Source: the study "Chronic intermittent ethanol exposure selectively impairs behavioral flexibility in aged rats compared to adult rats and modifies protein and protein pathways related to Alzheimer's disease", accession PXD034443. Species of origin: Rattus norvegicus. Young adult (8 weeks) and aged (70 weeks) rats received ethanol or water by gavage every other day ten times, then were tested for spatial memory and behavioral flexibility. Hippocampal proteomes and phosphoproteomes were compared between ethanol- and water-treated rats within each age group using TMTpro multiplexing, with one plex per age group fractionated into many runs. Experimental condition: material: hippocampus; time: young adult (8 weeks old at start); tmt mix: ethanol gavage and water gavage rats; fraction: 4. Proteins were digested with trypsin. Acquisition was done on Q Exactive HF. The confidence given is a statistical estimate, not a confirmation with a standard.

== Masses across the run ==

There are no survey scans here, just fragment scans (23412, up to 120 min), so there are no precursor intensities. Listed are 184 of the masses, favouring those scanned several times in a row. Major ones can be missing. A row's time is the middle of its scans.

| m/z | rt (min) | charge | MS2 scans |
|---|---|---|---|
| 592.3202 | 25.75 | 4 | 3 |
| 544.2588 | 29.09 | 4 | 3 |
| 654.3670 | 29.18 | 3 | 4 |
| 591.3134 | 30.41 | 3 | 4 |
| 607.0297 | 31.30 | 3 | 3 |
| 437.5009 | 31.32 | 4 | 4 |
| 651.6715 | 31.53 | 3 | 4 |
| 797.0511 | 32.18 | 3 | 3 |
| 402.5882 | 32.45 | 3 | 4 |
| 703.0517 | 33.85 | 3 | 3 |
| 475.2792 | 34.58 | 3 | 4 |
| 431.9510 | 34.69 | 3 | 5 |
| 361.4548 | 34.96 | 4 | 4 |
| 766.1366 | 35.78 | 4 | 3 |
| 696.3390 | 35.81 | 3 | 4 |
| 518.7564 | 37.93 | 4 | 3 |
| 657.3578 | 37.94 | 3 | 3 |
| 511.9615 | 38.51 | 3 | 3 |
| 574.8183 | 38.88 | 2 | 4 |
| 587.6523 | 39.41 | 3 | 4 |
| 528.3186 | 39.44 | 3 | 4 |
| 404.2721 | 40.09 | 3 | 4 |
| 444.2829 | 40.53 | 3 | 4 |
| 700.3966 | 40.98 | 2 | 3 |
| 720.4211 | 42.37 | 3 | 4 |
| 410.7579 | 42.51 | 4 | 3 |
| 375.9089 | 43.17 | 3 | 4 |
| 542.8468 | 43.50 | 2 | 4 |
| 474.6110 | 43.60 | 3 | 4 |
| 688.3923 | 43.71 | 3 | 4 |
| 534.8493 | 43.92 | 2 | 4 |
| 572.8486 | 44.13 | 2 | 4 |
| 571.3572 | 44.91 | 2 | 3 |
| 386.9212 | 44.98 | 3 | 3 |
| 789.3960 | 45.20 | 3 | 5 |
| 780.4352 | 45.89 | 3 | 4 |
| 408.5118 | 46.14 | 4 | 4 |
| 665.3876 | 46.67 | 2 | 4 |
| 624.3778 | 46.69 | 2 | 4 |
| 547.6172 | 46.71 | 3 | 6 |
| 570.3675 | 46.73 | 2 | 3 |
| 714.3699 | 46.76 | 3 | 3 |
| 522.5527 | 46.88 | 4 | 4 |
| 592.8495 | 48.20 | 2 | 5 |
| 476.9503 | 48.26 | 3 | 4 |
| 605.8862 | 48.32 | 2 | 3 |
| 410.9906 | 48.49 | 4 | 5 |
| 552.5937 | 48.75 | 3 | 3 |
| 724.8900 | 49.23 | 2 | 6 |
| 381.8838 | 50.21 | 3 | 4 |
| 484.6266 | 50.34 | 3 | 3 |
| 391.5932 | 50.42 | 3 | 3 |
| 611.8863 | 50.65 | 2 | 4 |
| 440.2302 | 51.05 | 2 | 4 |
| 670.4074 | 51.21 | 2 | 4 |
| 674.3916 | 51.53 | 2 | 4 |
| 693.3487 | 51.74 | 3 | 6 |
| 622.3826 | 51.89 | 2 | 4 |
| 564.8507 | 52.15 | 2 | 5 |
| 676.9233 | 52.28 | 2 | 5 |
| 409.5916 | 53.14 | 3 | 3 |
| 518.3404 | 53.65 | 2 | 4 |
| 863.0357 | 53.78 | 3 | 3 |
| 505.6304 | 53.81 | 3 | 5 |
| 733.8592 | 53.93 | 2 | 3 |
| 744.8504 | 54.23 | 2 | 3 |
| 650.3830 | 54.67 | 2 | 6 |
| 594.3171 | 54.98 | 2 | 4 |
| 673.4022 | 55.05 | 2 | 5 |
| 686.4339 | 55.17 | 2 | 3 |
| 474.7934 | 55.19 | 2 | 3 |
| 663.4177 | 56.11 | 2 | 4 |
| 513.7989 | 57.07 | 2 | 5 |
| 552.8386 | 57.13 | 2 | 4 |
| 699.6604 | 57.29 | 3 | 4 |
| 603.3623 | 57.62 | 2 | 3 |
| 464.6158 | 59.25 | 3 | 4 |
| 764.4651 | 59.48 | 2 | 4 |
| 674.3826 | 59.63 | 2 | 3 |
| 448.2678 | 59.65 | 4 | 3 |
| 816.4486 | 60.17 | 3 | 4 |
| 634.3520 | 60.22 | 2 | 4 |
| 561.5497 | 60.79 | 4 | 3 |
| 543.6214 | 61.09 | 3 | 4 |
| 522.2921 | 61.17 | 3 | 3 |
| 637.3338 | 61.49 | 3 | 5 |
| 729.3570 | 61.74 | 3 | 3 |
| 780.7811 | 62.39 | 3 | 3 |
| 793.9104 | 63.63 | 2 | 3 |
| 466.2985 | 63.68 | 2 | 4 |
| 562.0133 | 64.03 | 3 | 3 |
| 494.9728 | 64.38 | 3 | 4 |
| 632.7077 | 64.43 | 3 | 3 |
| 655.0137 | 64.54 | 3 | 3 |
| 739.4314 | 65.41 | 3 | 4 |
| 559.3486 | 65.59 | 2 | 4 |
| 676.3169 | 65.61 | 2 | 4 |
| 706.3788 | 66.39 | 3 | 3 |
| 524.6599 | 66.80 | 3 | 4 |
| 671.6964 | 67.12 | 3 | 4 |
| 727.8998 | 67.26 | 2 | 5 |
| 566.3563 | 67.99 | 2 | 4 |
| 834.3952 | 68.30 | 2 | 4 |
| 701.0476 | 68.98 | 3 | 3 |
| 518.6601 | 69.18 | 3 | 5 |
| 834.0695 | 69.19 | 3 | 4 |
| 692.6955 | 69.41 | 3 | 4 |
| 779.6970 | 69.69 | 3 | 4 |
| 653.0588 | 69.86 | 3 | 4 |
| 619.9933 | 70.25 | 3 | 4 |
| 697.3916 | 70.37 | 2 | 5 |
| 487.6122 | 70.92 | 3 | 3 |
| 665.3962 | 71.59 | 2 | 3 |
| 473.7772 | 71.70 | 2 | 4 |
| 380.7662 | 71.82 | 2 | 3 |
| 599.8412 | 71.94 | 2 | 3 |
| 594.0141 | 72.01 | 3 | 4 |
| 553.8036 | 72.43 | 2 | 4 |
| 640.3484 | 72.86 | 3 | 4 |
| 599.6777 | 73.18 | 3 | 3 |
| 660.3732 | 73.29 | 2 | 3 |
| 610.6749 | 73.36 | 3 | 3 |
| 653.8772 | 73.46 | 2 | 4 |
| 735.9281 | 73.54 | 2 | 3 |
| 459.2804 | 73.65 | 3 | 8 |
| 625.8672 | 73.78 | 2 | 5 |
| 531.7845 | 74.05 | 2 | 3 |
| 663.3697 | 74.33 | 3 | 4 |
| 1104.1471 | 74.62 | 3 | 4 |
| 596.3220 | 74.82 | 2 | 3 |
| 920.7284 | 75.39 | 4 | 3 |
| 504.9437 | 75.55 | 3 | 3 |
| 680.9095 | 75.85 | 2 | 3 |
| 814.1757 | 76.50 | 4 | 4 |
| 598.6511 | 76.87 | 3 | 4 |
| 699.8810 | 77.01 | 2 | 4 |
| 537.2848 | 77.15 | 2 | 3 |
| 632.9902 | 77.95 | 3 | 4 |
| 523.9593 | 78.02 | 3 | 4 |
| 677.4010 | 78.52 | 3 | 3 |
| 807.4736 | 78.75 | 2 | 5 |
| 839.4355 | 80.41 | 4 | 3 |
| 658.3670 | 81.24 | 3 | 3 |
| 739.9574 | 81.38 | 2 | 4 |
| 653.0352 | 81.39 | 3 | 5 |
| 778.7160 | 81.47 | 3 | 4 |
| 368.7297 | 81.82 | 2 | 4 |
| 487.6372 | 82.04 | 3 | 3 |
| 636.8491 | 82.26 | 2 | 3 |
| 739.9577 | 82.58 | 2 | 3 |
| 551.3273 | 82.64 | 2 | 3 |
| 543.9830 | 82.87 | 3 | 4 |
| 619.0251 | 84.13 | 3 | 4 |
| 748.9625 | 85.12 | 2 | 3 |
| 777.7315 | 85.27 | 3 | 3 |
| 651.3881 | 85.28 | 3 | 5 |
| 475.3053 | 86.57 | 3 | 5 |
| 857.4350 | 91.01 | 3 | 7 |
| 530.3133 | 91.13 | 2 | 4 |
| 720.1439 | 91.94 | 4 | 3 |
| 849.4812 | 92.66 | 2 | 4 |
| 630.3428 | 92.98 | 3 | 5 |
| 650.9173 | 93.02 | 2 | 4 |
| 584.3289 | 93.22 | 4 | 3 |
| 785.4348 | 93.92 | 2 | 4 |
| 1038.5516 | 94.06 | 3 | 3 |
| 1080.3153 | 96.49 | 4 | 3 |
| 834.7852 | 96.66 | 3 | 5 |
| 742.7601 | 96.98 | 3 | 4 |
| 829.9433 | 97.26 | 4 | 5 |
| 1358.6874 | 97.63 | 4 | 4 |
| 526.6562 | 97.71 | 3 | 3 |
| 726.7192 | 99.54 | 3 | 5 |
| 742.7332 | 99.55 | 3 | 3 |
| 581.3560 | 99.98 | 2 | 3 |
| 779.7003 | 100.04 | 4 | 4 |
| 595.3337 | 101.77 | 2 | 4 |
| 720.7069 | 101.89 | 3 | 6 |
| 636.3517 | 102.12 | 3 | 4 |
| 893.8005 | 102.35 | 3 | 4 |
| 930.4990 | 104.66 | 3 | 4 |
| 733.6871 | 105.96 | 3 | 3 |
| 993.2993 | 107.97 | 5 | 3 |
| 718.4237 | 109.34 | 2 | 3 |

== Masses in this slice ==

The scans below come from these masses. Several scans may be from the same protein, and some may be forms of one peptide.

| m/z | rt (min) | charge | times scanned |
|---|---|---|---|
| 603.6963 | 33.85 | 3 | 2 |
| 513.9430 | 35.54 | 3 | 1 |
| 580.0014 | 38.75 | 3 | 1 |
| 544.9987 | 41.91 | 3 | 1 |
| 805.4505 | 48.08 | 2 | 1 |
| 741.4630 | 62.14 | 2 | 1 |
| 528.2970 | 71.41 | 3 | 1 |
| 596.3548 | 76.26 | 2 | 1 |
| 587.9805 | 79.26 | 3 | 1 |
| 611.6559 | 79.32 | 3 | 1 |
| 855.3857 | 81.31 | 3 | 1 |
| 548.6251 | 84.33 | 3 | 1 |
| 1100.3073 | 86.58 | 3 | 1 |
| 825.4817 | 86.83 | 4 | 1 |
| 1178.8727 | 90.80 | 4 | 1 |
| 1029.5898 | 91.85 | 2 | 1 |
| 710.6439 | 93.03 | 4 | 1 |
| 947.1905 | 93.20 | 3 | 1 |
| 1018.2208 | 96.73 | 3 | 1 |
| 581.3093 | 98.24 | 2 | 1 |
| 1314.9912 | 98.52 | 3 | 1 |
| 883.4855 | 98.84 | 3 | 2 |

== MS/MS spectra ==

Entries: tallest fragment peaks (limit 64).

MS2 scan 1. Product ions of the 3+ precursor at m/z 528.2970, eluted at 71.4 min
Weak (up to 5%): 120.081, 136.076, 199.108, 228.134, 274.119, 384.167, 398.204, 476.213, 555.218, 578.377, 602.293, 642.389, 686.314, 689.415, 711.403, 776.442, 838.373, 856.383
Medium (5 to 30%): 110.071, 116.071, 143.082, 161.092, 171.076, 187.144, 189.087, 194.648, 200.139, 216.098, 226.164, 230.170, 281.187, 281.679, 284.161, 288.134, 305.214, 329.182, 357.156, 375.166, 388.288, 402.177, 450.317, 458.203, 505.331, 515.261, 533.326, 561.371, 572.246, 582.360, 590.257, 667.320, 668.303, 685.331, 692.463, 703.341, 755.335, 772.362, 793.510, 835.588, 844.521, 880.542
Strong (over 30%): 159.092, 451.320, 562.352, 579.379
Proposed sequence: TSWTNLSTIQK[TMTpro]
Confidence in the match: 0.99
Alternatives: n/a
From: Tudor and KH domain-containing protein (Tdrkh, A6K2Q7)
Peak assignments: y_1 at 451.320; y_2 at 579.379; y_2-NH3 at 562.352; Imm-W at 159.092; a_2 at 161.092; y_2-NH3^2+ at 281.679; tag ion at 305.214; b_2 at 189.087; internal-TN at 216.098; y_3 at 692.463; b_6 at 703.341; b_3-H2O at 357.156; y_2-H2O at 561.371; internal-TNL at 329.182; b_5-H2O at 572.246; b_5 at 590.257; internal-WTN at 402.177; b_7-H2O at 772.362; b_6-H2O at 685.331; y_4 at 793.510; y_1^2+ at 226.164; internal-NL-CO at 200.139; b_4-H2O at 458.203; y_5 at 880.542; b_2-H2O at 171.076; internal-WT at 288.134; b_3 at 375.166; internal-WTNL at 515.261; internal-WTN-H2O at 384.167; internal-NL at 228.134; internal-SW at 274.119; b_6-NH3 at 686.314; b_4 at 476.213

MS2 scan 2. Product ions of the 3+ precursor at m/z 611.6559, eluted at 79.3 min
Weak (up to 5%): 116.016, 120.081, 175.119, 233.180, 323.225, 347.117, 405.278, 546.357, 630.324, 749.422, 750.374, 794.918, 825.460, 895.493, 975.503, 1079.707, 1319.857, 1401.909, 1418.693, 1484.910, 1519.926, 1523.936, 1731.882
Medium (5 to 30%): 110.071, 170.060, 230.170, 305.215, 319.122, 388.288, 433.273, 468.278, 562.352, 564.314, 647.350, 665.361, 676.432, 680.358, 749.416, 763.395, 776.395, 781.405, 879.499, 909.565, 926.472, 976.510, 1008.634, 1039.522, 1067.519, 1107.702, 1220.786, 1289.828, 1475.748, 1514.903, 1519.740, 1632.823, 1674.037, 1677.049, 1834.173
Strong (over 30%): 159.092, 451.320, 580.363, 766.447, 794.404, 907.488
Proposed sequence: [TMTpro]-QMTELC[Carbamidomethyl]WEK[TMTpro]
Confidence in the match: 0.99
Alternatives: n/a
From: Mitochondrial import inner membrane translocase subunit Tim8 A (Timm8a, Q9WVA1)
Peak assignments: b_4 at 794.404; y_2 at 580.363; y_1 at 451.320; Imm-W at 159.092; y_3 at 766.447; b_5 at 907.488; b_1 at 433.273; b_3-H2O at 647.350; b_3 at 665.361; b_2 at 564.314; b_4-H2O at 776.395; y_2-H2O at 562.352; b_6 at 1067.519; y_4 at 926.472; tag ion at 305.215; internal-C[Carbamidomethyl]W-CO at 319.122; a_6 at 1039.522; a_5 at 879.499; y_3-NH3 at 749.416; internal-C[Carbamidomethyl]W at 347.117; a_1 at 405.278

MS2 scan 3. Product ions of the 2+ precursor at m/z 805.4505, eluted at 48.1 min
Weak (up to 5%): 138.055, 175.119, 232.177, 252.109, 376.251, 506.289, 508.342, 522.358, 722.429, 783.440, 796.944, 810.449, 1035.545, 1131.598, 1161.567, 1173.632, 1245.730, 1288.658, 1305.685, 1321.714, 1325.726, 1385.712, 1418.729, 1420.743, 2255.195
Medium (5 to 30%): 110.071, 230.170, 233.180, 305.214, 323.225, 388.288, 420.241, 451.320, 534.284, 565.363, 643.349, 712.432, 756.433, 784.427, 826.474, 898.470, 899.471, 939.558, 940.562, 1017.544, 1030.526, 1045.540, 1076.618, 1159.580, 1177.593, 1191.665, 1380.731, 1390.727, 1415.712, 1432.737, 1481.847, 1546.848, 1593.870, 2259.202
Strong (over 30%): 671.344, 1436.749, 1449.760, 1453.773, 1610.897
Proposed sequence: [TMTpro]-DNHLNFNK[TMTpro]
Confidence in the match: 0.99
Alternatives: n/a
From: Intersectin-1 (Itsn1, Q9WVE9)
Peak assignments: b_3 at 671.344; y_4 at 826.474; b_4 at 784.427; y_1 at 451.320; b_1 at 420.241; y_3 at 712.432; a_3 at 643.349; y_2 at 565.363; b_7 at 1159.580; tag ion at 305.214; b_6 at 1045.540; b_2 at 534.284; b_5 at 898.470; Imm-H at 110.071; a_4 at 756.433; y_6 at 1076.618; y_5 at 939.558; a_6 at 1017.544; y_7-NH3 at 1173.632; p-NH3^2+ at 796.944; a_2 at 506.289

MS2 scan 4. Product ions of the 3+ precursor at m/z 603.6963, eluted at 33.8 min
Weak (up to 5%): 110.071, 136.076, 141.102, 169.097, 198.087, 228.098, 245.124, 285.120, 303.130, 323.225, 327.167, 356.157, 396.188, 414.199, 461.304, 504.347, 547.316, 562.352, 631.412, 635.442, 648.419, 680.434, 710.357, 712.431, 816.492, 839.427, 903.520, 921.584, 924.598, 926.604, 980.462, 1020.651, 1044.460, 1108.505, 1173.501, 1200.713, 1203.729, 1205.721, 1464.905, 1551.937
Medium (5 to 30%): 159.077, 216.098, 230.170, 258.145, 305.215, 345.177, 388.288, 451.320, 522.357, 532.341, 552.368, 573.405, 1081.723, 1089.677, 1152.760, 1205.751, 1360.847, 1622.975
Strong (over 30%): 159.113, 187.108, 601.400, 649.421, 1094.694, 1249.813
Proposed sequence: SVASSQPAK[TMTpro]PTK[TMTpro]
Confidence in the match: 0.99
Alternatives: n/a
From: Tight junction protein ZO-1 (Tjp1, A0A0G2K2P5)
Peak assignments: y_6 at 1249.813; y_3 at 649.421; internal-PAK[TMTpro] at 601.400; a_2 at 159.113; b_2 at 187.108; y_1 at 451.320; y_4 at 1081.723; b_3 at 258.145; tag ion at 305.215; y_5 at 1152.760; internal-AS at 159.077; internal-SQ at 216.098; y_2 at 552.368; y_7-NH3 at 1360.847; y_10 at 1622.975; b_4 at 345.177; b_5-H2O at 414.199; y_8 at 1464.905; y_9 at 1551.937; b_4-H2O at 327.167; internal-AK[TMTpro] at 504.347; internal-SSQ-H2O at 285.120; internal-SQ-H2O at 198.087; y_7-H2O^2+ at 680.434; b_2-H2O at 169.097; internal-SSQ at 303.130; y_3-H2O at 631.412

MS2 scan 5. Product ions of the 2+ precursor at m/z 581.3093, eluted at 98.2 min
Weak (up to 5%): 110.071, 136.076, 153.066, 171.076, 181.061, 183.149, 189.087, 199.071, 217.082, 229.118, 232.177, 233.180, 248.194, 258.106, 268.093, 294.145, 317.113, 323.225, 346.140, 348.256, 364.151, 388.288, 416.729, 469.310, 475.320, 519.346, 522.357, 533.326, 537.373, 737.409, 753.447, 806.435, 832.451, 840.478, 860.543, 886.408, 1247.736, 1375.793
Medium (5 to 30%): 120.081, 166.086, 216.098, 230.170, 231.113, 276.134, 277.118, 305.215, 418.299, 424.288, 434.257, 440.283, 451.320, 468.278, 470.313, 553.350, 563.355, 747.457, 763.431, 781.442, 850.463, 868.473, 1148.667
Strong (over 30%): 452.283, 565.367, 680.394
Proposed sequence: [TMTpro]-FIDTSQF
Confidence in the match: 0.99
Alternatives: n/a
From: Mitochondrial import inner membrane translocase subunit Tim8 A (Timm8a, Q9WVA1)
Peak assignments: b_1 at 452.283; b_3 at 680.394; b_2 at 565.367; Imm-F at 120.081; a_1 at 424.288; b_4-H2O at 763.431; y_2-H2O at 276.134; y_2-NH3 at 277.118; tag ion at 305.215; b_4 at 781.442; b_5-H2O at 850.463; y_1 at 166.086; b_5 at 868.473; internal-SQ at 216.098; internal-DT-H2O at 199.071; internal-TS-H2O at 171.076; a_2 at 537.373; a_5 at 840.478; a_4 at 753.447; internal-TS at 189.087; y_3-NH3 at 364.151; internal-ID at 229.118; y_2 at 294.145; internal-DT at 217.082

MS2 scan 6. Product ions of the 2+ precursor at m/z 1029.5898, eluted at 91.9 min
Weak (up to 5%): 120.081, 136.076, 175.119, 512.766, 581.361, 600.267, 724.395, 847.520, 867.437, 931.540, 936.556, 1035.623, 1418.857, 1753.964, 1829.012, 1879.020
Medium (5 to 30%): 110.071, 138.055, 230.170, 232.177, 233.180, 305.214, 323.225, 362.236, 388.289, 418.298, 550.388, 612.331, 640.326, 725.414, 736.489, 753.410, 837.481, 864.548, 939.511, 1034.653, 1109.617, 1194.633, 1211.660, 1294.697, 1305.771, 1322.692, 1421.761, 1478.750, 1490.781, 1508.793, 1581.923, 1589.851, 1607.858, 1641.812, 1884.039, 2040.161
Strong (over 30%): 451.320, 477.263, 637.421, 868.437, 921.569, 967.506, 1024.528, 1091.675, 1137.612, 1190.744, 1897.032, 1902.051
Proposed sequence: [TMTpro]-GDYLDVGIGQVSVK[TMTpro]
Confidence in the match: 0.99
Alternatives: n/a
From: DDHD domain containing 2 (Ddhd2, D3ZJ91)
Peak assignments: b_5 at 868.437; y_1 at 451.320; y_3 at 637.421; b_7 at 1024.528; y_6 at 921.569; b_6 at 967.506; y_8 at 1091.675; b_8 at 1137.612; b_2 at 477.263; y_9 at 1190.744; b_4 at 753.410; b_10 at 1322.692; y_4 at 736.489; b_3 at 640.326; b_11 at 1421.761; y_2 at 550.388; b_9 at 1194.633; tag ion at 305.214; y_10 at 1305.771; b_12 at 1508.793; y_7 at 1034.653; a_8 at 1109.617; a_4 at 725.414; b_13-H2O at 1589.851; y_12 at 1581.923; y_5 at 864.548; b_1 at 362.236; b_13 at 1607.858; b_12-H2O at 1490.781; a_3 at 612.331; a_10 at 1294.697; a_6 at 939.511; y_11 at 1418.857; Imm-Y at 136.076; y_5-NH3 at 847.520

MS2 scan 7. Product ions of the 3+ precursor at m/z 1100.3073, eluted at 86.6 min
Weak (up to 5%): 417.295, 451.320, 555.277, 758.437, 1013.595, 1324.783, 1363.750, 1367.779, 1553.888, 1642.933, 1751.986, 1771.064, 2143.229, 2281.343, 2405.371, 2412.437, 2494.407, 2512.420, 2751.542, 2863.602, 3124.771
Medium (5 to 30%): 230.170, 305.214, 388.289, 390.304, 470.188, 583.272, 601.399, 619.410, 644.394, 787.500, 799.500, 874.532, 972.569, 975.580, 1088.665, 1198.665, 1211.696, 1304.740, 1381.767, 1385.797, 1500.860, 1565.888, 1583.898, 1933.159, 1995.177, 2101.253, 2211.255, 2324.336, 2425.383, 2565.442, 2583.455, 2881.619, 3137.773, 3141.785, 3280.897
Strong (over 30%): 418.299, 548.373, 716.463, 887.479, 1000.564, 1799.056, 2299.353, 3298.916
Proposed sequence: [TMTpro]-IPENEIPTPAK[TMTpro]PVTDLTSAPAPK[TMTpro]
Confidence in the match: 0.99
Alternatives: n/a
From: Intersectin-1 (Itsn1, Q9WVE9)
Peak assignments: b_1 at 418.299; y_2 at 548.373; y_4 at 716.463; p at 3298.916; b_6 at 1000.564; y_17 at 2299.353; b_11 at 1799.056; b_5 at 887.479; a_1 at 390.304; y_15 at 2101.253; y_12 at 1500.860; y_22 at 2881.619; internal-PTPAK[TMTpro] at 799.500; tag ion at 305.214; y_5 at 787.500; internal-PENE at 470.188; y_6 at 874.532; b_8 at 1198.665; b_15 at 2211.255; y_7 at 975.580; y_8 at 1088.665; internal-PENEI at 583.272; b_19-H2O at 2565.442; b_19 at 2583.455; y_10 at 1304.740; y_13 at 1933.159; y_3-H2O at 601.399; b_13 at 1995.177; b_3 at 644.394; y_11-H2O at 1385.797; a_6 at 972.569; b_16 at 2324.336; b_17 at 2425.383; y_3 at 619.410; b_4 at 758.437; y_18 at 2412.437; b_18-H2O at 2494.407; b_18 at 2512.420; a_11 at 1771.064; y_1 at 451.320; y_17-H2O at 2281.343; y_22-H2O at 2863.602; b_21 at 2751.542

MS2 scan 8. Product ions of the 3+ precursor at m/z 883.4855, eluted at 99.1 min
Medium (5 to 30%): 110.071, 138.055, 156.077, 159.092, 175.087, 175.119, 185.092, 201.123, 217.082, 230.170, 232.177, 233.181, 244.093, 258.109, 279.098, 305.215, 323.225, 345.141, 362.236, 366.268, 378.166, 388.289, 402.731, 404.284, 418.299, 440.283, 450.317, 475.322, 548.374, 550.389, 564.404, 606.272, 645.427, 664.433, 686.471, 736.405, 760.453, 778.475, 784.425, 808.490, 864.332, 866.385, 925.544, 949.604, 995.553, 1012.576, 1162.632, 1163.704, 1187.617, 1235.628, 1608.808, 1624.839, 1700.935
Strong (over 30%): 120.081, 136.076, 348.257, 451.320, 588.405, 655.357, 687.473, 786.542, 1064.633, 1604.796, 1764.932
Proposed sequence: [TMTpro]-GIIVVYDVTDQESFNNVK[TMTpro]
Confidence in the match: 0.99
Alternatives: n/a
From: Ras-related protein Rab-1A (Rab1A, Q6NYB7)
Peak assignments: b_4 at 687.473; y_1 at 451.320; b_5 at 786.542; b_3 at 588.405; Imm-Y at 136.076; b_7 at 1064.633; Imm-F at 120.081; b_2 at 475.322; tag ion at 305.215; y_4 at 778.475; y_2 at 550.389; y_6 at 1012.576; y_3 at 664.433; b_8 at 1163.704; internal-VYD at 378.166; b_6 at 949.604; internal-DQ at 244.093; b_1 at 362.236; internal-VT at 201.123; internal-YD at 279.098; y_5 at 925.544; y_6-NH3 at 995.553; internal-QE at 258.109; internal-TD at 217.082; internal-TDQ at 345.141

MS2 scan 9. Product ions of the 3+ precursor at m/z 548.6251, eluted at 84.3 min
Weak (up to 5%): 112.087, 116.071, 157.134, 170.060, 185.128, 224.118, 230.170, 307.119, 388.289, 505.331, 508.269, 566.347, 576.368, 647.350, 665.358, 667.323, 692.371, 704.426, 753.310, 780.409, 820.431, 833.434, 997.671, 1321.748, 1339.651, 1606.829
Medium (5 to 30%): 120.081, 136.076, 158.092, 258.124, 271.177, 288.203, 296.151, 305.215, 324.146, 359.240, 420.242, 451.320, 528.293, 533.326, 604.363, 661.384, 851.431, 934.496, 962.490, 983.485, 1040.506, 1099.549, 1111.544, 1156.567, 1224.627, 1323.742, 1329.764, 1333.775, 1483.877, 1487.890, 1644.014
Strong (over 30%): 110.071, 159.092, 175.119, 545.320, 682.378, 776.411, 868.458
Proposed sequence: [TMTpro]-DLAGDWHWALR
Confidence in the match: 0.99
Alternatives: n/a
From: Protein spinster homolog 1 (Spns1, Q2YDU8)
Peak assignments: y_4 at 545.320; b_5 at 776.411; Imm-H at 110.071; y_5 at 682.378; Imm-W at 159.092; y_1 at 175.119; y_6 at 868.458; b_1 at 420.242; b_2 at 533.326; y_8 at 1040.506; y_3 at 359.240; y_9 at 1111.544; b_6 at 962.490; y_6-NH3 at 851.431; internal-WH at 324.146; b_3 at 604.363; a_6 at 934.496; y_10 at 1224.627; b_4 at 661.384; y_7 at 983.485; y_2-NH3 at 271.177; internal-WH-CO at 296.151; y_2 at 288.203; y_4-NH3 at 528.293; y_1-NH3 at 158.092; tag ion at 305.215; internal-WA at 258.124; b_7 at 1099.549; internal-LA-CO at 157.134; a_2 at 505.331; a_3 at 576.368; y_5-NH3 at 665.358; Imm-R-NH3 at 112.087; internal-HWAL at 508.269; internal-LA at 185.128

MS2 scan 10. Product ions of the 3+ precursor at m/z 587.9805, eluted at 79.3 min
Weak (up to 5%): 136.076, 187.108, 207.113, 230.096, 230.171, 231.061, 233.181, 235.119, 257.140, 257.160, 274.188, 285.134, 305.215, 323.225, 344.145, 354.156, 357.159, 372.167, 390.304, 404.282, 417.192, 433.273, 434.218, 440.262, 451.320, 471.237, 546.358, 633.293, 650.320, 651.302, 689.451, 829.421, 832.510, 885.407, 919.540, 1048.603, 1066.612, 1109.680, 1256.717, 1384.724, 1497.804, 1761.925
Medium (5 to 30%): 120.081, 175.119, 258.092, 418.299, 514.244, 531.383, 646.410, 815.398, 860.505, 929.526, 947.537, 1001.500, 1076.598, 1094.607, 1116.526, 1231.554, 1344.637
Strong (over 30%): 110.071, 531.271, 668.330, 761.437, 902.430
Proposed sequence: [TMTpro]-LLDDVSFHPC[Carbamidomethyl]VR
Confidence in the match: 0.99
Alternatives: n/a
From: AP-3 complex subunit mu-2 (Ap3m2, P53678)
Peak assignments: y_4 at 531.271; b_4 at 761.437; Imm-H at 110.071; y_5 at 668.330; y_7 at 902.430; Imm-F at 120.081; b_6 at 947.537; b_1 at 418.299; b_6-H2O at 929.526; b_3 at 646.410; y_6 at 815.398; y_4-NH3 at 514.244; b_5 at 860.505; b_2 at 531.383; y_11 at 1344.637; y_10 at 1231.554; y_1 at 175.119; y_8 at 1001.500; internal-PC[Carbamidomethyl] at 258.092; b_7-H2O at 1076.598; y_9 at 1116.526; b_7 at 1094.607; tag ion at 305.215; p at 1761.925; a_7 at 1066.612; y_3 at 434.218; a_1 at 390.304; internal-FH at 285.134; y_2 at 274.188; internal-PC[Carbamidomethyl]V at 357.159; y_7-NH3 at 885.407; internal-FH-CO at 257.140; internal-VS at 187.108; internal-LDD at 344.145; internal-SFH at 372.167; internal-DD at 231.061; y_2-NH3 at 257.160; y_3-NH3 at 417.192; a_6 at 919.540; y_5-NH3 at 651.302; internal-VSFH at 471.237; internal-PC[Carbamidomethyl]-CO at 230.096; internal-HP at 235.119; a_5 at 832.510; internal-SFH-H2O at 354.156

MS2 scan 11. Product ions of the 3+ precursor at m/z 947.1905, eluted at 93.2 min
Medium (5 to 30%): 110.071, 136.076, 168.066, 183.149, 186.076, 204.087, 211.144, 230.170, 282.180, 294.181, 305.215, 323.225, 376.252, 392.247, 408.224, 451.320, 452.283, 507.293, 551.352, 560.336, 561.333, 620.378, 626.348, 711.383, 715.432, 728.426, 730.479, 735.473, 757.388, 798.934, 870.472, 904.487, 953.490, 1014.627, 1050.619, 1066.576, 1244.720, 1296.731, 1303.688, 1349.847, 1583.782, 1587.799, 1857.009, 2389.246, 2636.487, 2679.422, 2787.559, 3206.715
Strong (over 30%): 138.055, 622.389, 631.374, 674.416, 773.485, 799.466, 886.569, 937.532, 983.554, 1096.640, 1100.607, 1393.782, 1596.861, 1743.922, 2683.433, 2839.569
Proposed sequence: [TMTpro]-AYSMILLPAEEEAAVGARPDK[TMTpro]
Confidence in the match: 0.90
Alternatives: n/a
From: Capping protein regulator and myosin 1 linker 2 (Carmil2, A0A8I6AF10)
Peak assignments: p at 2839.569; b_10 at 1393.782; y_14 at 1743.922; b_6 at 983.554; b_7 at 1096.640; Imm-Y at 136.076; y_1 at 451.320; b_5 at 870.472; b_4 at 757.388; b_1 at 376.252; y_15 at 1857.009; tag ion at 305.215; internal-LPA at 282.180; b_3 at 626.348; b_20 at 2389.246

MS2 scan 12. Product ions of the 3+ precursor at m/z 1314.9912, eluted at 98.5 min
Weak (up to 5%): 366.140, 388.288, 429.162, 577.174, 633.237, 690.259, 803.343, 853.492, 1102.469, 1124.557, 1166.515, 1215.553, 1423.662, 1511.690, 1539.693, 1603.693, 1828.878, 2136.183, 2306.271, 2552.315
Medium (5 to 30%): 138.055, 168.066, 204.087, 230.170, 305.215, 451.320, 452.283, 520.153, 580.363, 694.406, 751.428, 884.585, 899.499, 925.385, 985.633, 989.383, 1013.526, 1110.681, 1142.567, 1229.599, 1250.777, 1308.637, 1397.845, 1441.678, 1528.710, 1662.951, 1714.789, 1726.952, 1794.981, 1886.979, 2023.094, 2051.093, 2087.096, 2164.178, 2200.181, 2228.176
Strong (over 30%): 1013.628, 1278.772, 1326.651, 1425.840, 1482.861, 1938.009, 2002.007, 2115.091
Proposed sequence: [TMTpro]-FK[TMTpro]EPPAFGPM[Oxidation]C[Carbamidomethyl]DLLWSDPSEDFGNEK[TMTpro] picked at isotope +1
Confidence in the match: 0.80
Alternatives: [TMTpro]-FK[TMTpro]EPPAFGP[Oxidation]MC[Carbamidomethyl]DLLWSDPSEDFGNEK[TMTpro] picked at isotope +1 (0.20)
From: Serine/threonine-protein phosphatase 2B catalytic subunit beta isoform (Ppp3cb, P20651)
Peak assignments, taking the likeliest candidate: b_3 at 1013.628; y_9 at 1326.651; b_12 at 2002.007; b_7 at 1425.840; b_13 at 2115.091; b_12-CH4SO at 1938.009; b_6 at 1278.772; b_8 at 1482.861; y_11 at 1528.710; y_4 at 751.428; b_13-CH4SO at 2051.093; b_14 at 2228.176; b_2 at 884.585; y_1 at 451.320; b_4 at 1110.681; y_6 at 1013.526; y_10 at 1441.678; y_12 at 1714.789; a_13 at 2087.096; b_14-CH4SO at 2164.178; a_7 at 1397.845; a_3 at 985.633; y_2 at 580.363; a_6 at 1250.777; y_3 at 694.406; b_10 at 1726.952; b_1 at 452.283; tag ion at 305.215; a_14 at 2200.181; b_10-CH4SO at 1662.951; internal-PM[Oxidation]C[Carbamidomethyl]D at 520.153; y_7 at 1142.567; b_11 at 1886.979; y_8 at 1229.599; y_7-H2O at 1124.557; internal-DPSE at 429.162; b_17-CH4SO at 2552.315; y_10-H2O at 1423.662; internal-PM[Oxidation]C[Carbamidomethyl]DL at 633.237; y_11-NH3 at 1511.690

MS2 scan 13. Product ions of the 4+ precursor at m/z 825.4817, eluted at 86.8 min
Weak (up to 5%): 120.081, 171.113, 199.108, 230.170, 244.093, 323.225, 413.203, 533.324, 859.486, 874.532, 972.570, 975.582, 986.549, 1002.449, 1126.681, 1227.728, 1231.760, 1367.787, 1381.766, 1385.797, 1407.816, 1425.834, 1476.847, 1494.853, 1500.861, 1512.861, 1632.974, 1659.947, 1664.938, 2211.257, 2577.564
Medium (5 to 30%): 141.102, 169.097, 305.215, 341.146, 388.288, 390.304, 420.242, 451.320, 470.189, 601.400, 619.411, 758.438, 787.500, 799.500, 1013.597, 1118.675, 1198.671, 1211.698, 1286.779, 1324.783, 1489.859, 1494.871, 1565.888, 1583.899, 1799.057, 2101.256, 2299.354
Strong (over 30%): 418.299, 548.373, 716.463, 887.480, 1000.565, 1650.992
Same neutral mass as scan 7, in a different charge state and at about the same time. Shared peaks include that scan's y_3, y_4, y_5, y_6, y_7, y_12, y_15 and y_17.
Proposed sequence: [TMTpro]-IPENEIPTPAK[TMTpro]PVTDLTSAPAPK[TMTpro]
Confidence in the match: 0.99
Alternatives: n/a
From: Intersectin-1 (Itsn1, Q9WVE9)
Peak assignments: y_2 at 548.373; y_4 at 716.463; b_5 at 887.480; b_1 at 418.299; b_6 at 1000.565; internal-PTPAK[TMTpro] at 799.500; b_4 at 758.438; b_11 at 1799.057; y_1 at 451.320; y_3-H2O at 601.400; y_3 at 619.411; y_17 at 2299.354; tag ion at 305.215; y_15 at 2101.256; internal-PA-CO at 141.102; internal-PA at 169.097; internal-PENE at 470.189; a_1 at 390.304; b_8 at 1198.671; y_5 at 787.500; internal-PEN at 341.146; a_6 at 972.570; internal-PT at 199.108; internal-PVTD at 413.203; b_15 at 2211.257; a_5 at 859.486; internal-EN at 244.093; internal-PT-CO at 171.113; y_12 at 1500.861; y_6 at 874.532; y_7 at 975.582; y_11-H2O at 1385.797

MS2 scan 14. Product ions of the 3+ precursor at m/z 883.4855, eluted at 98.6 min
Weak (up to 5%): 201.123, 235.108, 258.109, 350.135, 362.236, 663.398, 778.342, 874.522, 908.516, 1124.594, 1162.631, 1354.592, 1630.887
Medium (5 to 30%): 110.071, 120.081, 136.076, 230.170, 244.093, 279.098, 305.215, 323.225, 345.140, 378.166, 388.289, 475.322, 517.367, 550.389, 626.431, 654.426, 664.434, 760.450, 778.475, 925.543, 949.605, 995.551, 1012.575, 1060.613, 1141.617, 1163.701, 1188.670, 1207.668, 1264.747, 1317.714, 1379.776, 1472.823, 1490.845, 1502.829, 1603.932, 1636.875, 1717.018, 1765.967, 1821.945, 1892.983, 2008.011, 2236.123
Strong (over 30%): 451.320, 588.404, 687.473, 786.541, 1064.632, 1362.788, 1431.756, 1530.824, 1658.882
Same precursor as scan 8. Shared peaks include that scan's b_7, b_8, y_1, y_2, y_3, y_4, y_5 and y_6.
Proposed sequence: [TMTpro]-GIIVVYDVTDQESFNNVK[TMTpro]
Confidence in the match: 0.99
Alternatives: n/a
From: Ras-related protein Rab-1A (Rab1A, Q6NYB7)
Peak assignments: b_4 at 687.473; b_5 at 786.541; y_1 at 451.320; b_7 at 1064.632; b_3 at 588.404; Imm-Y at 136.076; y_4 at 778.475; y_2 at 550.389; b_8 at 1163.701; y_6 at 1012.575; Imm-F at 120.081; y_3 at 664.434; b_6 at 949.605; b_2 at 475.322; b_9 at 1264.747; internal-VYD at 378.166; y_5 at 925.543; b_10 at 1379.776; tag ion at 305.215; internal-YD at 279.098; y_7 at 1141.617; y_6-NH3 at 995.551; b_12 at 1636.875; internal-TDQ at 345.140; internal-DQ at 244.093; internal-SF at 235.108; internal-QE at 258.109; b_1 at 362.236; internal-VT at 201.123; y_5-NH3 at 908.516; y_7-NH3 at 1124.594

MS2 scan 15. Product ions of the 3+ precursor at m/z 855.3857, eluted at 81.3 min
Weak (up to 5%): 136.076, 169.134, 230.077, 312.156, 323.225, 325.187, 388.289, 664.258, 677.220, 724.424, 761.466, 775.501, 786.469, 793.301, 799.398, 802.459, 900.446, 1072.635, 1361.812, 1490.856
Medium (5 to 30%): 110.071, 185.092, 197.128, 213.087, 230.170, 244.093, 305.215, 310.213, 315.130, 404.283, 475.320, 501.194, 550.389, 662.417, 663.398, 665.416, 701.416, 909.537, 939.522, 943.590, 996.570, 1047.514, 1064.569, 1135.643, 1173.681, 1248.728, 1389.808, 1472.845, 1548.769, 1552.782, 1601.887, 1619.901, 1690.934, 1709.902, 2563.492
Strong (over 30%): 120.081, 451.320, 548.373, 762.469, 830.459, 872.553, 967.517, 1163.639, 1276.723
Proposed sequence: DQAGEYEC[Carbamidomethyl]SAENDVSFPDVK[TMTpro]
Confidence in the match: 0.99
Alternatives: n/a
From: Neuronal growth regulator 1 (Negr1, Q9Z0J8)
Peak assignments: y_4 at 762.469; y_1 at 451.320; Imm-F at 120.081; y_2 at 550.389; y_3 at 665.416; b_2 at 244.093; y_5 at 909.537; y_6 at 996.570; tag ion at 305.215; b_3 at 315.130; b_5 at 501.194; b_7 at 793.301; b_6 at 664.258; Imm-Y at 136.076; internal-PDV at 312.156

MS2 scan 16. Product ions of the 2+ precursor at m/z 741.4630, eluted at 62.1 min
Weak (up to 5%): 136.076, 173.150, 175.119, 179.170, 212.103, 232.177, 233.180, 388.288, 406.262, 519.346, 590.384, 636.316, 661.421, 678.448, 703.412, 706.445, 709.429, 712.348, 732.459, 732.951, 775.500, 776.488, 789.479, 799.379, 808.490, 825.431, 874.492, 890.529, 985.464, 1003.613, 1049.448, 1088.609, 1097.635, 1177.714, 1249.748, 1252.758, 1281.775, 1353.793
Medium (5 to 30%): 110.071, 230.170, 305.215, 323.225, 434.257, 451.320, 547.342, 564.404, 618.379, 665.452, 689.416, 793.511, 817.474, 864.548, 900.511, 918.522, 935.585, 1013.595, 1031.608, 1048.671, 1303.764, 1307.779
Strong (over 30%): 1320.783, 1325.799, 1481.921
Proposed sequence: [TMTpro]-ELAAQTIK[TMTpro]
Confidence in the match: 0.99
Alternatives: n/a
From: Inter-alpha-trypsin inhibitor heavy chain H1 (Itih1, B2RYM3)
Peak assignments: p at 1481.921; y_1 at 451.320; b_1 at 434.257; b_3 at 618.379; b_5 at 817.474; b_4 at 689.416; b_2 at 547.342; b_6 at 918.522; y_3 at 665.452; y_5 at 864.548; y_2 at 564.404; y_6 at 935.585; b_7 at 1031.608; y_4 at 793.511; y_7 at 1048.671; tag ion at 305.215; b_7-H2O at 1013.595; b_6-H2O at 900.511; y_4-H2O at 775.500; a_1 at 406.262; p-H2O^2+ at 732.459; y_4-NH3 at 776.488; a_5 at 789.479; a_2 at 519.346; p-NH3^2+ at 732.951; a_3 at 590.384; a_7 at 1003.613; a_6 at 890.529; a_4 at 661.421

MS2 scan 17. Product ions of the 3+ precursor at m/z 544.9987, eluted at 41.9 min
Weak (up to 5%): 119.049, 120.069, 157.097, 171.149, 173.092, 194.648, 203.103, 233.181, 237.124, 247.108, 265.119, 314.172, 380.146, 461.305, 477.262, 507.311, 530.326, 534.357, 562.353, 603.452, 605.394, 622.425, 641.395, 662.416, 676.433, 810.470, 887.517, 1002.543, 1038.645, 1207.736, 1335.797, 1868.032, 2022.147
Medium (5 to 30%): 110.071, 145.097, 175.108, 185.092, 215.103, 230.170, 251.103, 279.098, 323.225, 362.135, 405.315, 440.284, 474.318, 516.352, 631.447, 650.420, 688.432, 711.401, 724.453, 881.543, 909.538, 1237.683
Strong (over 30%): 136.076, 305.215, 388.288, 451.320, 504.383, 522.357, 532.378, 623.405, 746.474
Proposed sequence: K[TMTpro]VVDYTTAK[TMTpro]
Confidence in the match: 0.95
Alternatives: n/a
From: Ras-related protein Rab-1A (Rab1A, Q6NYB7)
Peak assignments: b_4 at 746.474; Imm-Y at 136.076; b_2 at 532.378; y_2 at 522.357; y_1 at 451.320; a_2 at 504.383; y_3 at 623.405; tag ion at 305.215; y_4 at 724.453; internal-DY-CO at 251.103; b_3 at 631.447; internal-VD at 215.103; internal-TT-H2O at 185.092; internal-DYT-H2O at 362.135; a_1 at 405.315; b_5 at 909.538; internal-TA-CO at 145.097; internal-DY at 279.098; a_5 at 881.543; internal-TT-CO at 175.108; y_3-H2O at 605.394; a_3 at 603.452; internal-YT-H2O at 247.108; internal-VVD at 314.172; internal-YT-CO at 237.124; internal-YT at 265.119; internal-DYT at 380.146; internal-TT at 203.103; y_5 at 887.517; y_6 at 1002.543; internal-TA at 173.092

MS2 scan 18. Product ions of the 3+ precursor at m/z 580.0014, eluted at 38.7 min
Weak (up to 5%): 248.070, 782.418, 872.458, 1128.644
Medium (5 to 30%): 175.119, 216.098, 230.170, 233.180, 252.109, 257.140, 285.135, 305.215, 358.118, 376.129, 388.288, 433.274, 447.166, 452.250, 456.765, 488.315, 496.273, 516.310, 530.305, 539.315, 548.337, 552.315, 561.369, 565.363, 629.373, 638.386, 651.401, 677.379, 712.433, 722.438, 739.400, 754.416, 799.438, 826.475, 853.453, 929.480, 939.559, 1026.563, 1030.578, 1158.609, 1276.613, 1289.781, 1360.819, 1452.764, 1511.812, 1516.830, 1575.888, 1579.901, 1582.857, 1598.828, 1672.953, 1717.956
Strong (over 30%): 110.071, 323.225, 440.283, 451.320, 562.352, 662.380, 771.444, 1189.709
Against scan 3, this peptide measures about 128.10 Da heavier. Shared peaks include scan 3's y_1, y_2, y_3, y_4 and y_5. Moved by the same mass: that scan's b_1 to 548.337 (b_2 here), b_2 to 662.380 (b_3 here), b_3 to 799.438 (b_4 here), b_5 to 1026.563 (b_6 here).
Proposed sequence: K[TMTpro]DNHLNFNK[TMTpro]
Confidence in the match: 0.90
Alternatives: [TMTpro]-KDNHLNFNK[TMTpro] (0.10)
From: Intersectin-1 (Itsn1, Q9WVE9)
Peak assignments, taking the likeliest candidate: Imm-H at 110.071; y_1 at 451.320; b_3 at 662.380; a_4 at 771.444; tag ion at 305.215; b_4 at 799.438; y_4 at 826.475; b_2 at 548.337; y_2 at 565.363; y_3 at 712.433; b_6 at 1026.563; y_5 at 939.559; b_5^2+ at 456.765; y_6-NH3^2+ at 530.305; b_4-NH3 at 782.418

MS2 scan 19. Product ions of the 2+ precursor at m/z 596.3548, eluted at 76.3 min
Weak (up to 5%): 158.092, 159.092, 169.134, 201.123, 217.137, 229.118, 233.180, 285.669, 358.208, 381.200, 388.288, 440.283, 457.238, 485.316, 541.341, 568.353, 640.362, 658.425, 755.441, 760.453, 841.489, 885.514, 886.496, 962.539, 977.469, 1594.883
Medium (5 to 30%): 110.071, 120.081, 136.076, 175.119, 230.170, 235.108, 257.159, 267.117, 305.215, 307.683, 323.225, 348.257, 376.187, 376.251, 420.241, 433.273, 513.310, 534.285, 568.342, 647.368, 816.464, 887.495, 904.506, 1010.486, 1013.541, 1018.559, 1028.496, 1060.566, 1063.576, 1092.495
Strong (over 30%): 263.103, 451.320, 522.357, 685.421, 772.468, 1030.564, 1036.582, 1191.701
Proposed sequence: [TMTpro]-N[Deamidated]NLLGSLR
Confidence in the match: 0.99
Alternatives: n/a
From: DDHD domain containing 2 (Ddhd2, D3ZJ91)
Peak assignments: p at 1191.701; y_7 at 772.468; y_1 at 175.119; b_1 at 420.241; tag ion at 305.215; b_3 at 647.368; b_2 at 534.285; b_6 at 904.506; b_4 at 760.453; y_7-NH3 at 755.441; y_1-NH3 at 158.092; y_6 at 658.425; b_6-H2O at 886.496; y_3-NH3 at 358.208

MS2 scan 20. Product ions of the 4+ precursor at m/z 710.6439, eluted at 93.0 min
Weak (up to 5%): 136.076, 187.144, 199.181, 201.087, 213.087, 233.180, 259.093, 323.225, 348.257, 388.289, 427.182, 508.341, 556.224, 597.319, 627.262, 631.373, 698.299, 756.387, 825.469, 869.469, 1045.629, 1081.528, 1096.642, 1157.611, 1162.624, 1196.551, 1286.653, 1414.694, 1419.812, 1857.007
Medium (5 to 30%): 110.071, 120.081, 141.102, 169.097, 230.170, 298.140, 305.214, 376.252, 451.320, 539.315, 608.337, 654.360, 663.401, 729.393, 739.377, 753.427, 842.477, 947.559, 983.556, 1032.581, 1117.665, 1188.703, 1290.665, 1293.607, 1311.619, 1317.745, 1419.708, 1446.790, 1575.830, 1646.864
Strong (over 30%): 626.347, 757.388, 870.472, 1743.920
Same neutral mass as scan 11, at another charge and at about the same time. Shared peaks include that scan's b_3, b_4, b_5, b_6, b_7, y_1, y_14 and y_15.
Proposed sequence: [TMTpro]-AYSMILLPAEEEAAVGARPDK[TMTpro]
Confidence in the match: 0.99
Alternatives: n/a
From: Capping protein regulator and myosin 1 linker 2 (Carmil2, A0A8I6AF10)
Peak assignments: b_4 at 757.388; b_5 at 870.472; y_14 at 1743.920; b_3 at 626.347; b_6 at 983.556; y_13 at 1646.864; y_12 at 1575.830; b_3-H2O at 608.337; b_4-H2O at 739.377; internal-PA-CO at 141.102; a_4 at 729.393; internal-PA at 169.097; y_1 at 451.320; y_9 at 1188.703; y_10 at 1317.745; y_11 at 1446.790; y_8 at 1117.665; b_1 at 376.252; b_2 at 539.315; y_6 at 947.559; internal-PAE at 298.140; y_3 at 663.401; tag ion at 305.214; a_5 at 842.477; internal-PAEE at 427.182; internal-PD at 213.087; Imm-Y at 136.076; a_1 at 348.257; internal-PAEEEA at 627.262; b_7 at 1096.642; y_15 at 1857.007; internal-PAEEE at 556.224; internal-EE at 259.093; internal-AE at 201.087

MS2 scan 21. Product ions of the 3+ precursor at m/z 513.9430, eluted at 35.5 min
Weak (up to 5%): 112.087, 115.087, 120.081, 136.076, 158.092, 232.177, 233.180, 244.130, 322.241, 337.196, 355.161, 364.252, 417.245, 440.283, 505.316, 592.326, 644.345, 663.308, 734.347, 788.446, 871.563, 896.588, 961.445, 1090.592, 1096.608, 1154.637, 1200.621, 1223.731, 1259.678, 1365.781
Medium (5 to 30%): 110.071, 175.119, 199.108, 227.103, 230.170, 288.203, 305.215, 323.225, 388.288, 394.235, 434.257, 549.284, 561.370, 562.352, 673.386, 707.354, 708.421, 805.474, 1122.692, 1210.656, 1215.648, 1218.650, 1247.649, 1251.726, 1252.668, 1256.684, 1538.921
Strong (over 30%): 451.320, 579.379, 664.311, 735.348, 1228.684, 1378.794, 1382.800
Proposed sequence: [TMTpro]-EDDAPEQK[TMTpro]
Confidence in the match: 0.99
Alternatives: n/a
From: RNA binding protein fox-1 homolog 1 (Rbfox1, A0A8I5ZK82)
Peak assignments: b_3 at 664.311; b_4 at 735.348; y_1 at 451.320; y_2 at 579.379; y_3 at 708.421; y_4 at 805.474; tag ion at 305.215; a_4 at 707.354; b_2 at 549.284; y_2-H2O at 561.370; y_2-NH3 at 562.352; b_1 at 434.257; y_4-H2O^2+ at 394.235; y_4-NH3 at 788.446; internal-PEQ at 355.161; b_6 at 961.445

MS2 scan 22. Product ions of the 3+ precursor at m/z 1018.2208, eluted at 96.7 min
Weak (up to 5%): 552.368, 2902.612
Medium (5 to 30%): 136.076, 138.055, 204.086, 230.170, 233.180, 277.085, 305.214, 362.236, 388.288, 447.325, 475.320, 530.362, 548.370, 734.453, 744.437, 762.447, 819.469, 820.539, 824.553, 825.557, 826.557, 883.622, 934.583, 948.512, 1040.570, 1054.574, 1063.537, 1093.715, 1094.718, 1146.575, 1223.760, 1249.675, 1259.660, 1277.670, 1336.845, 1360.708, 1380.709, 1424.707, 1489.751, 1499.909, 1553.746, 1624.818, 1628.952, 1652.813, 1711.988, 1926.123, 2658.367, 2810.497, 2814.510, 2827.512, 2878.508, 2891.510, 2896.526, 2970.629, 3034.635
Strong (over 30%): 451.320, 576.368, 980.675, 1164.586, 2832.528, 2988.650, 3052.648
Proposed sequence: [TMTpro]-GITWGEDTLM[Oxidation]EYLENPK[TMTpro]K[TMTpro]
Confidence in the match: 0.99
Alternatives: n/a
From: Cytochrome c, somatic (Cycs, P62898)
Peak assignments: y_3 at 980.675; p at 3052.648; b_8 at 1164.586; b_3 at 576.368; y_1 at 451.320; b_9 at 1277.670; y_5 at 1223.760; b_7 at 1063.537; b_4 at 762.447; b_9-H2O at 1259.660; b_2 at 475.320; y_4 at 1094.718; y_6 at 1336.845; b_6 at 948.512; b_8-H2O at 1146.575; y_7 at 1499.909; b_1 at 362.236; tag ion at 305.214; b_5 at 819.469; a_3 at 548.370; b_10 at 1424.707; b_11-CH4SO at 1489.751; y_8 at 1628.952; b_10-CH4SO at 1360.708; a_2 at 447.325; y_9-CH4SO at 1711.988; a_4 at 734.453; internal-M[Oxidation]E at 277.085; b_11 at 1553.746; y_2 at 883.622; Imm-Y at 136.076; b_12-CH4SO at 1652.813; b_4-H2O at 744.437; y_11-CH4SO at 1926.123; a_9 at 1249.675; internal-PK[TMTpro] at 530.362

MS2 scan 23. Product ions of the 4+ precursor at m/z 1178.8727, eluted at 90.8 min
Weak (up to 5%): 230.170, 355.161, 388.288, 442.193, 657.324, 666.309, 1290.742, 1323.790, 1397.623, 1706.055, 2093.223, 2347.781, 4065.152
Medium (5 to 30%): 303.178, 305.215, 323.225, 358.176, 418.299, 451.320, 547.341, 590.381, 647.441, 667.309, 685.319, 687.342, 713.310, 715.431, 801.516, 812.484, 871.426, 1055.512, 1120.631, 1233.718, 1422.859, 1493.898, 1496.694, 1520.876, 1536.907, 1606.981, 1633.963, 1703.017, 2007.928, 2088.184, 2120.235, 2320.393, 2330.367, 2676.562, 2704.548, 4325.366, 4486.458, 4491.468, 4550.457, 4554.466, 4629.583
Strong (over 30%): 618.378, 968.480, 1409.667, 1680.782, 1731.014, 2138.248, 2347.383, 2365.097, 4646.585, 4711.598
Proposed sequence: [TMTpro]-LEAPPPPNLGSGLGTK[TMTpro]PLPPYPTEPSSPEQSPPSPATDQR
Confidence in the match: 0.90
Alternatives: n/a
From: Capping protein regulator and myosin 1 linker 2 (Carmil2, A0A8I6AF10)
Peak assignments: y_9 at 968.480; b_3 at 618.378; y_16 at 1680.782; y_22 at 2365.097; b_16 at 2138.248; y_13 at 1409.667; b_4 at 715.431; y_10 at 1055.512; y_2 at 303.178; y_6 at 687.342; b_9 at 1233.718; internal-PPYPTE at 685.319; y_19 at 2007.928; b_2 at 547.341; y_8 at 871.426; internal-PPY at 358.176; b_1 at 418.299; b_16-H2O at 2120.235; b_5 at 812.484; b_18-H2O at 2330.367; b_8 at 1120.631; a_3 at 590.381; tag ion at 305.215; y_14 at 1496.694; internal-PEQ at 355.161; internal-SPEQ at 442.193; b_10 at 1290.742

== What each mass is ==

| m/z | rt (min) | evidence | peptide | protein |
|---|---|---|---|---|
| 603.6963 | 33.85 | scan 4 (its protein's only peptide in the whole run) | SVASSQPAK[TMTpro]PTK[TMTpro] | Tjp1 (rests on one peptide) |
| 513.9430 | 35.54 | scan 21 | [TMTpro]-EDDAPEQK[TMTpro] | Rbfox1 |
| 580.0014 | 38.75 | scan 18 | K[TMTpro]DNHLNFNK[TMTpro] (site uncertain) | Itsn1 |
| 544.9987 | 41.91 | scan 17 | K[TMTpro]VVDYTTAK[TMTpro] | Rab1A |
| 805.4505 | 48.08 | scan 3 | [TMTpro]-DNHLNFNK[TMTpro] | Itsn1 |
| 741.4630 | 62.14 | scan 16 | [TMTpro]-ELAAQTIK[TMTpro] | Itih1 |
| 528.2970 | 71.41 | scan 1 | TSWTNLSTIQK[TMTpro] | Tdrkh |
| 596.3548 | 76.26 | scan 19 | [TMTpro]-N[Deamidated]NLLGSLR | Ddhd2 |
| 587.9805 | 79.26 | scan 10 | [TMTpro]-LLDDVSFHPC[Carbamidomethyl]VR | Ap3m2 |
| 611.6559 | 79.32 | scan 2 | [TMTpro]-QMTELC[Carbamidomethyl]WEK[TMTpro] | Timm8a |
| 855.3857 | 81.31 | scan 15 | DQAGEYEC[Carbamidomethyl]SAENDVSFPDVK[TMTpro] | Negr1 |
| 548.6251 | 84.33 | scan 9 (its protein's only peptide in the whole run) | [TMTpro]-DLAGDWHWALR | Spns1 (rests on one peptide) |
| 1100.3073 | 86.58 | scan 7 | [TMTpro]-IPENEIPTPAK[TMTpro]PVTDLTSAPAPK[TMTpro] | Itsn1 |
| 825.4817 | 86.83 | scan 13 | [TMTpro]-IPENEIPTPAK[TMTpro]PVTDLTSAPAPK[TMTpro] | Itsn1 |
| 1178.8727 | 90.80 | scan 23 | [TMTpro]-LEAPPPPNLGSGLGTK[TMTpro]PLPPYPTEPSSPEQSPPSPATDQR | Carmil2 |
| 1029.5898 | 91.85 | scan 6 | [TMTpro]-GDYLDVGIGQVSVK[TMTpro] | Ddhd2 |
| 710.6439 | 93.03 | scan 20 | [TMTpro]-AYSMILLPAEEEAAVGARPDK[TMTpro] | Carmil2 |
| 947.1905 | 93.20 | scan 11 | [TMTpro]-AYSMILLPAEEEAAVGARPDK[TMTpro] | Carmil2 |
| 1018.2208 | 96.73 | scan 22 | [TMTpro]-GITWGEDTLM[Oxidation]EYLENPK[TMTpro]K[TMTpro] | Cycs |
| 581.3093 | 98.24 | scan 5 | [TMTpro]-FIDTSQF | Timm8a |
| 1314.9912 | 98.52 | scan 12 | [TMTpro]-FK[TMTpro]EPPAFGPM[Oxidation]C[Carbamidomethyl]DLLWSDPSEDFGNEK[TMTpro] picked at isotope +1 (site uncertain) | Ppp3cb |
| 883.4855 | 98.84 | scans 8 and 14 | [TMTpro]-GIIVVYDVTDQESFNNVK[TMTpro] | Rab1A |

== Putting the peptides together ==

- Scans 2 and 5: 2 peptides of Mitochondrial import inner membrane translocase subunit Tim8 A (Timm8a, Q9WVA1). These scans cover residues 38-46 and 70-76 of its 97 residues.
- Scans 3, 7, 13 and 18: 3 peptides of Intersectin-1 (Itsn1, Q9WVE9). These scans cover residues 796-818 and 920-928 of its 1713 residues.
- Scans 6 and 19: 2 peptides of DDHD domain containing 2 (Ddhd2, D3ZJ91). These scans cover residues 467-480 and 577-584 of its 699 residues.
- Scans 8, 14 and 17: 2 peptides of Ras-related protein Rab-1A (Rab1A, Q6NYB7). These scans cover residues 86-103 and 132-140 of its 205 residues.
- Scans 11, 20 and 23: 2 peptides of Capping protein regulator and myosin 1 linker 2 (Carmil2, A0A8I6AF10). These scans cover residues 1134-1154 and 1350-1389 of its 1395 residues.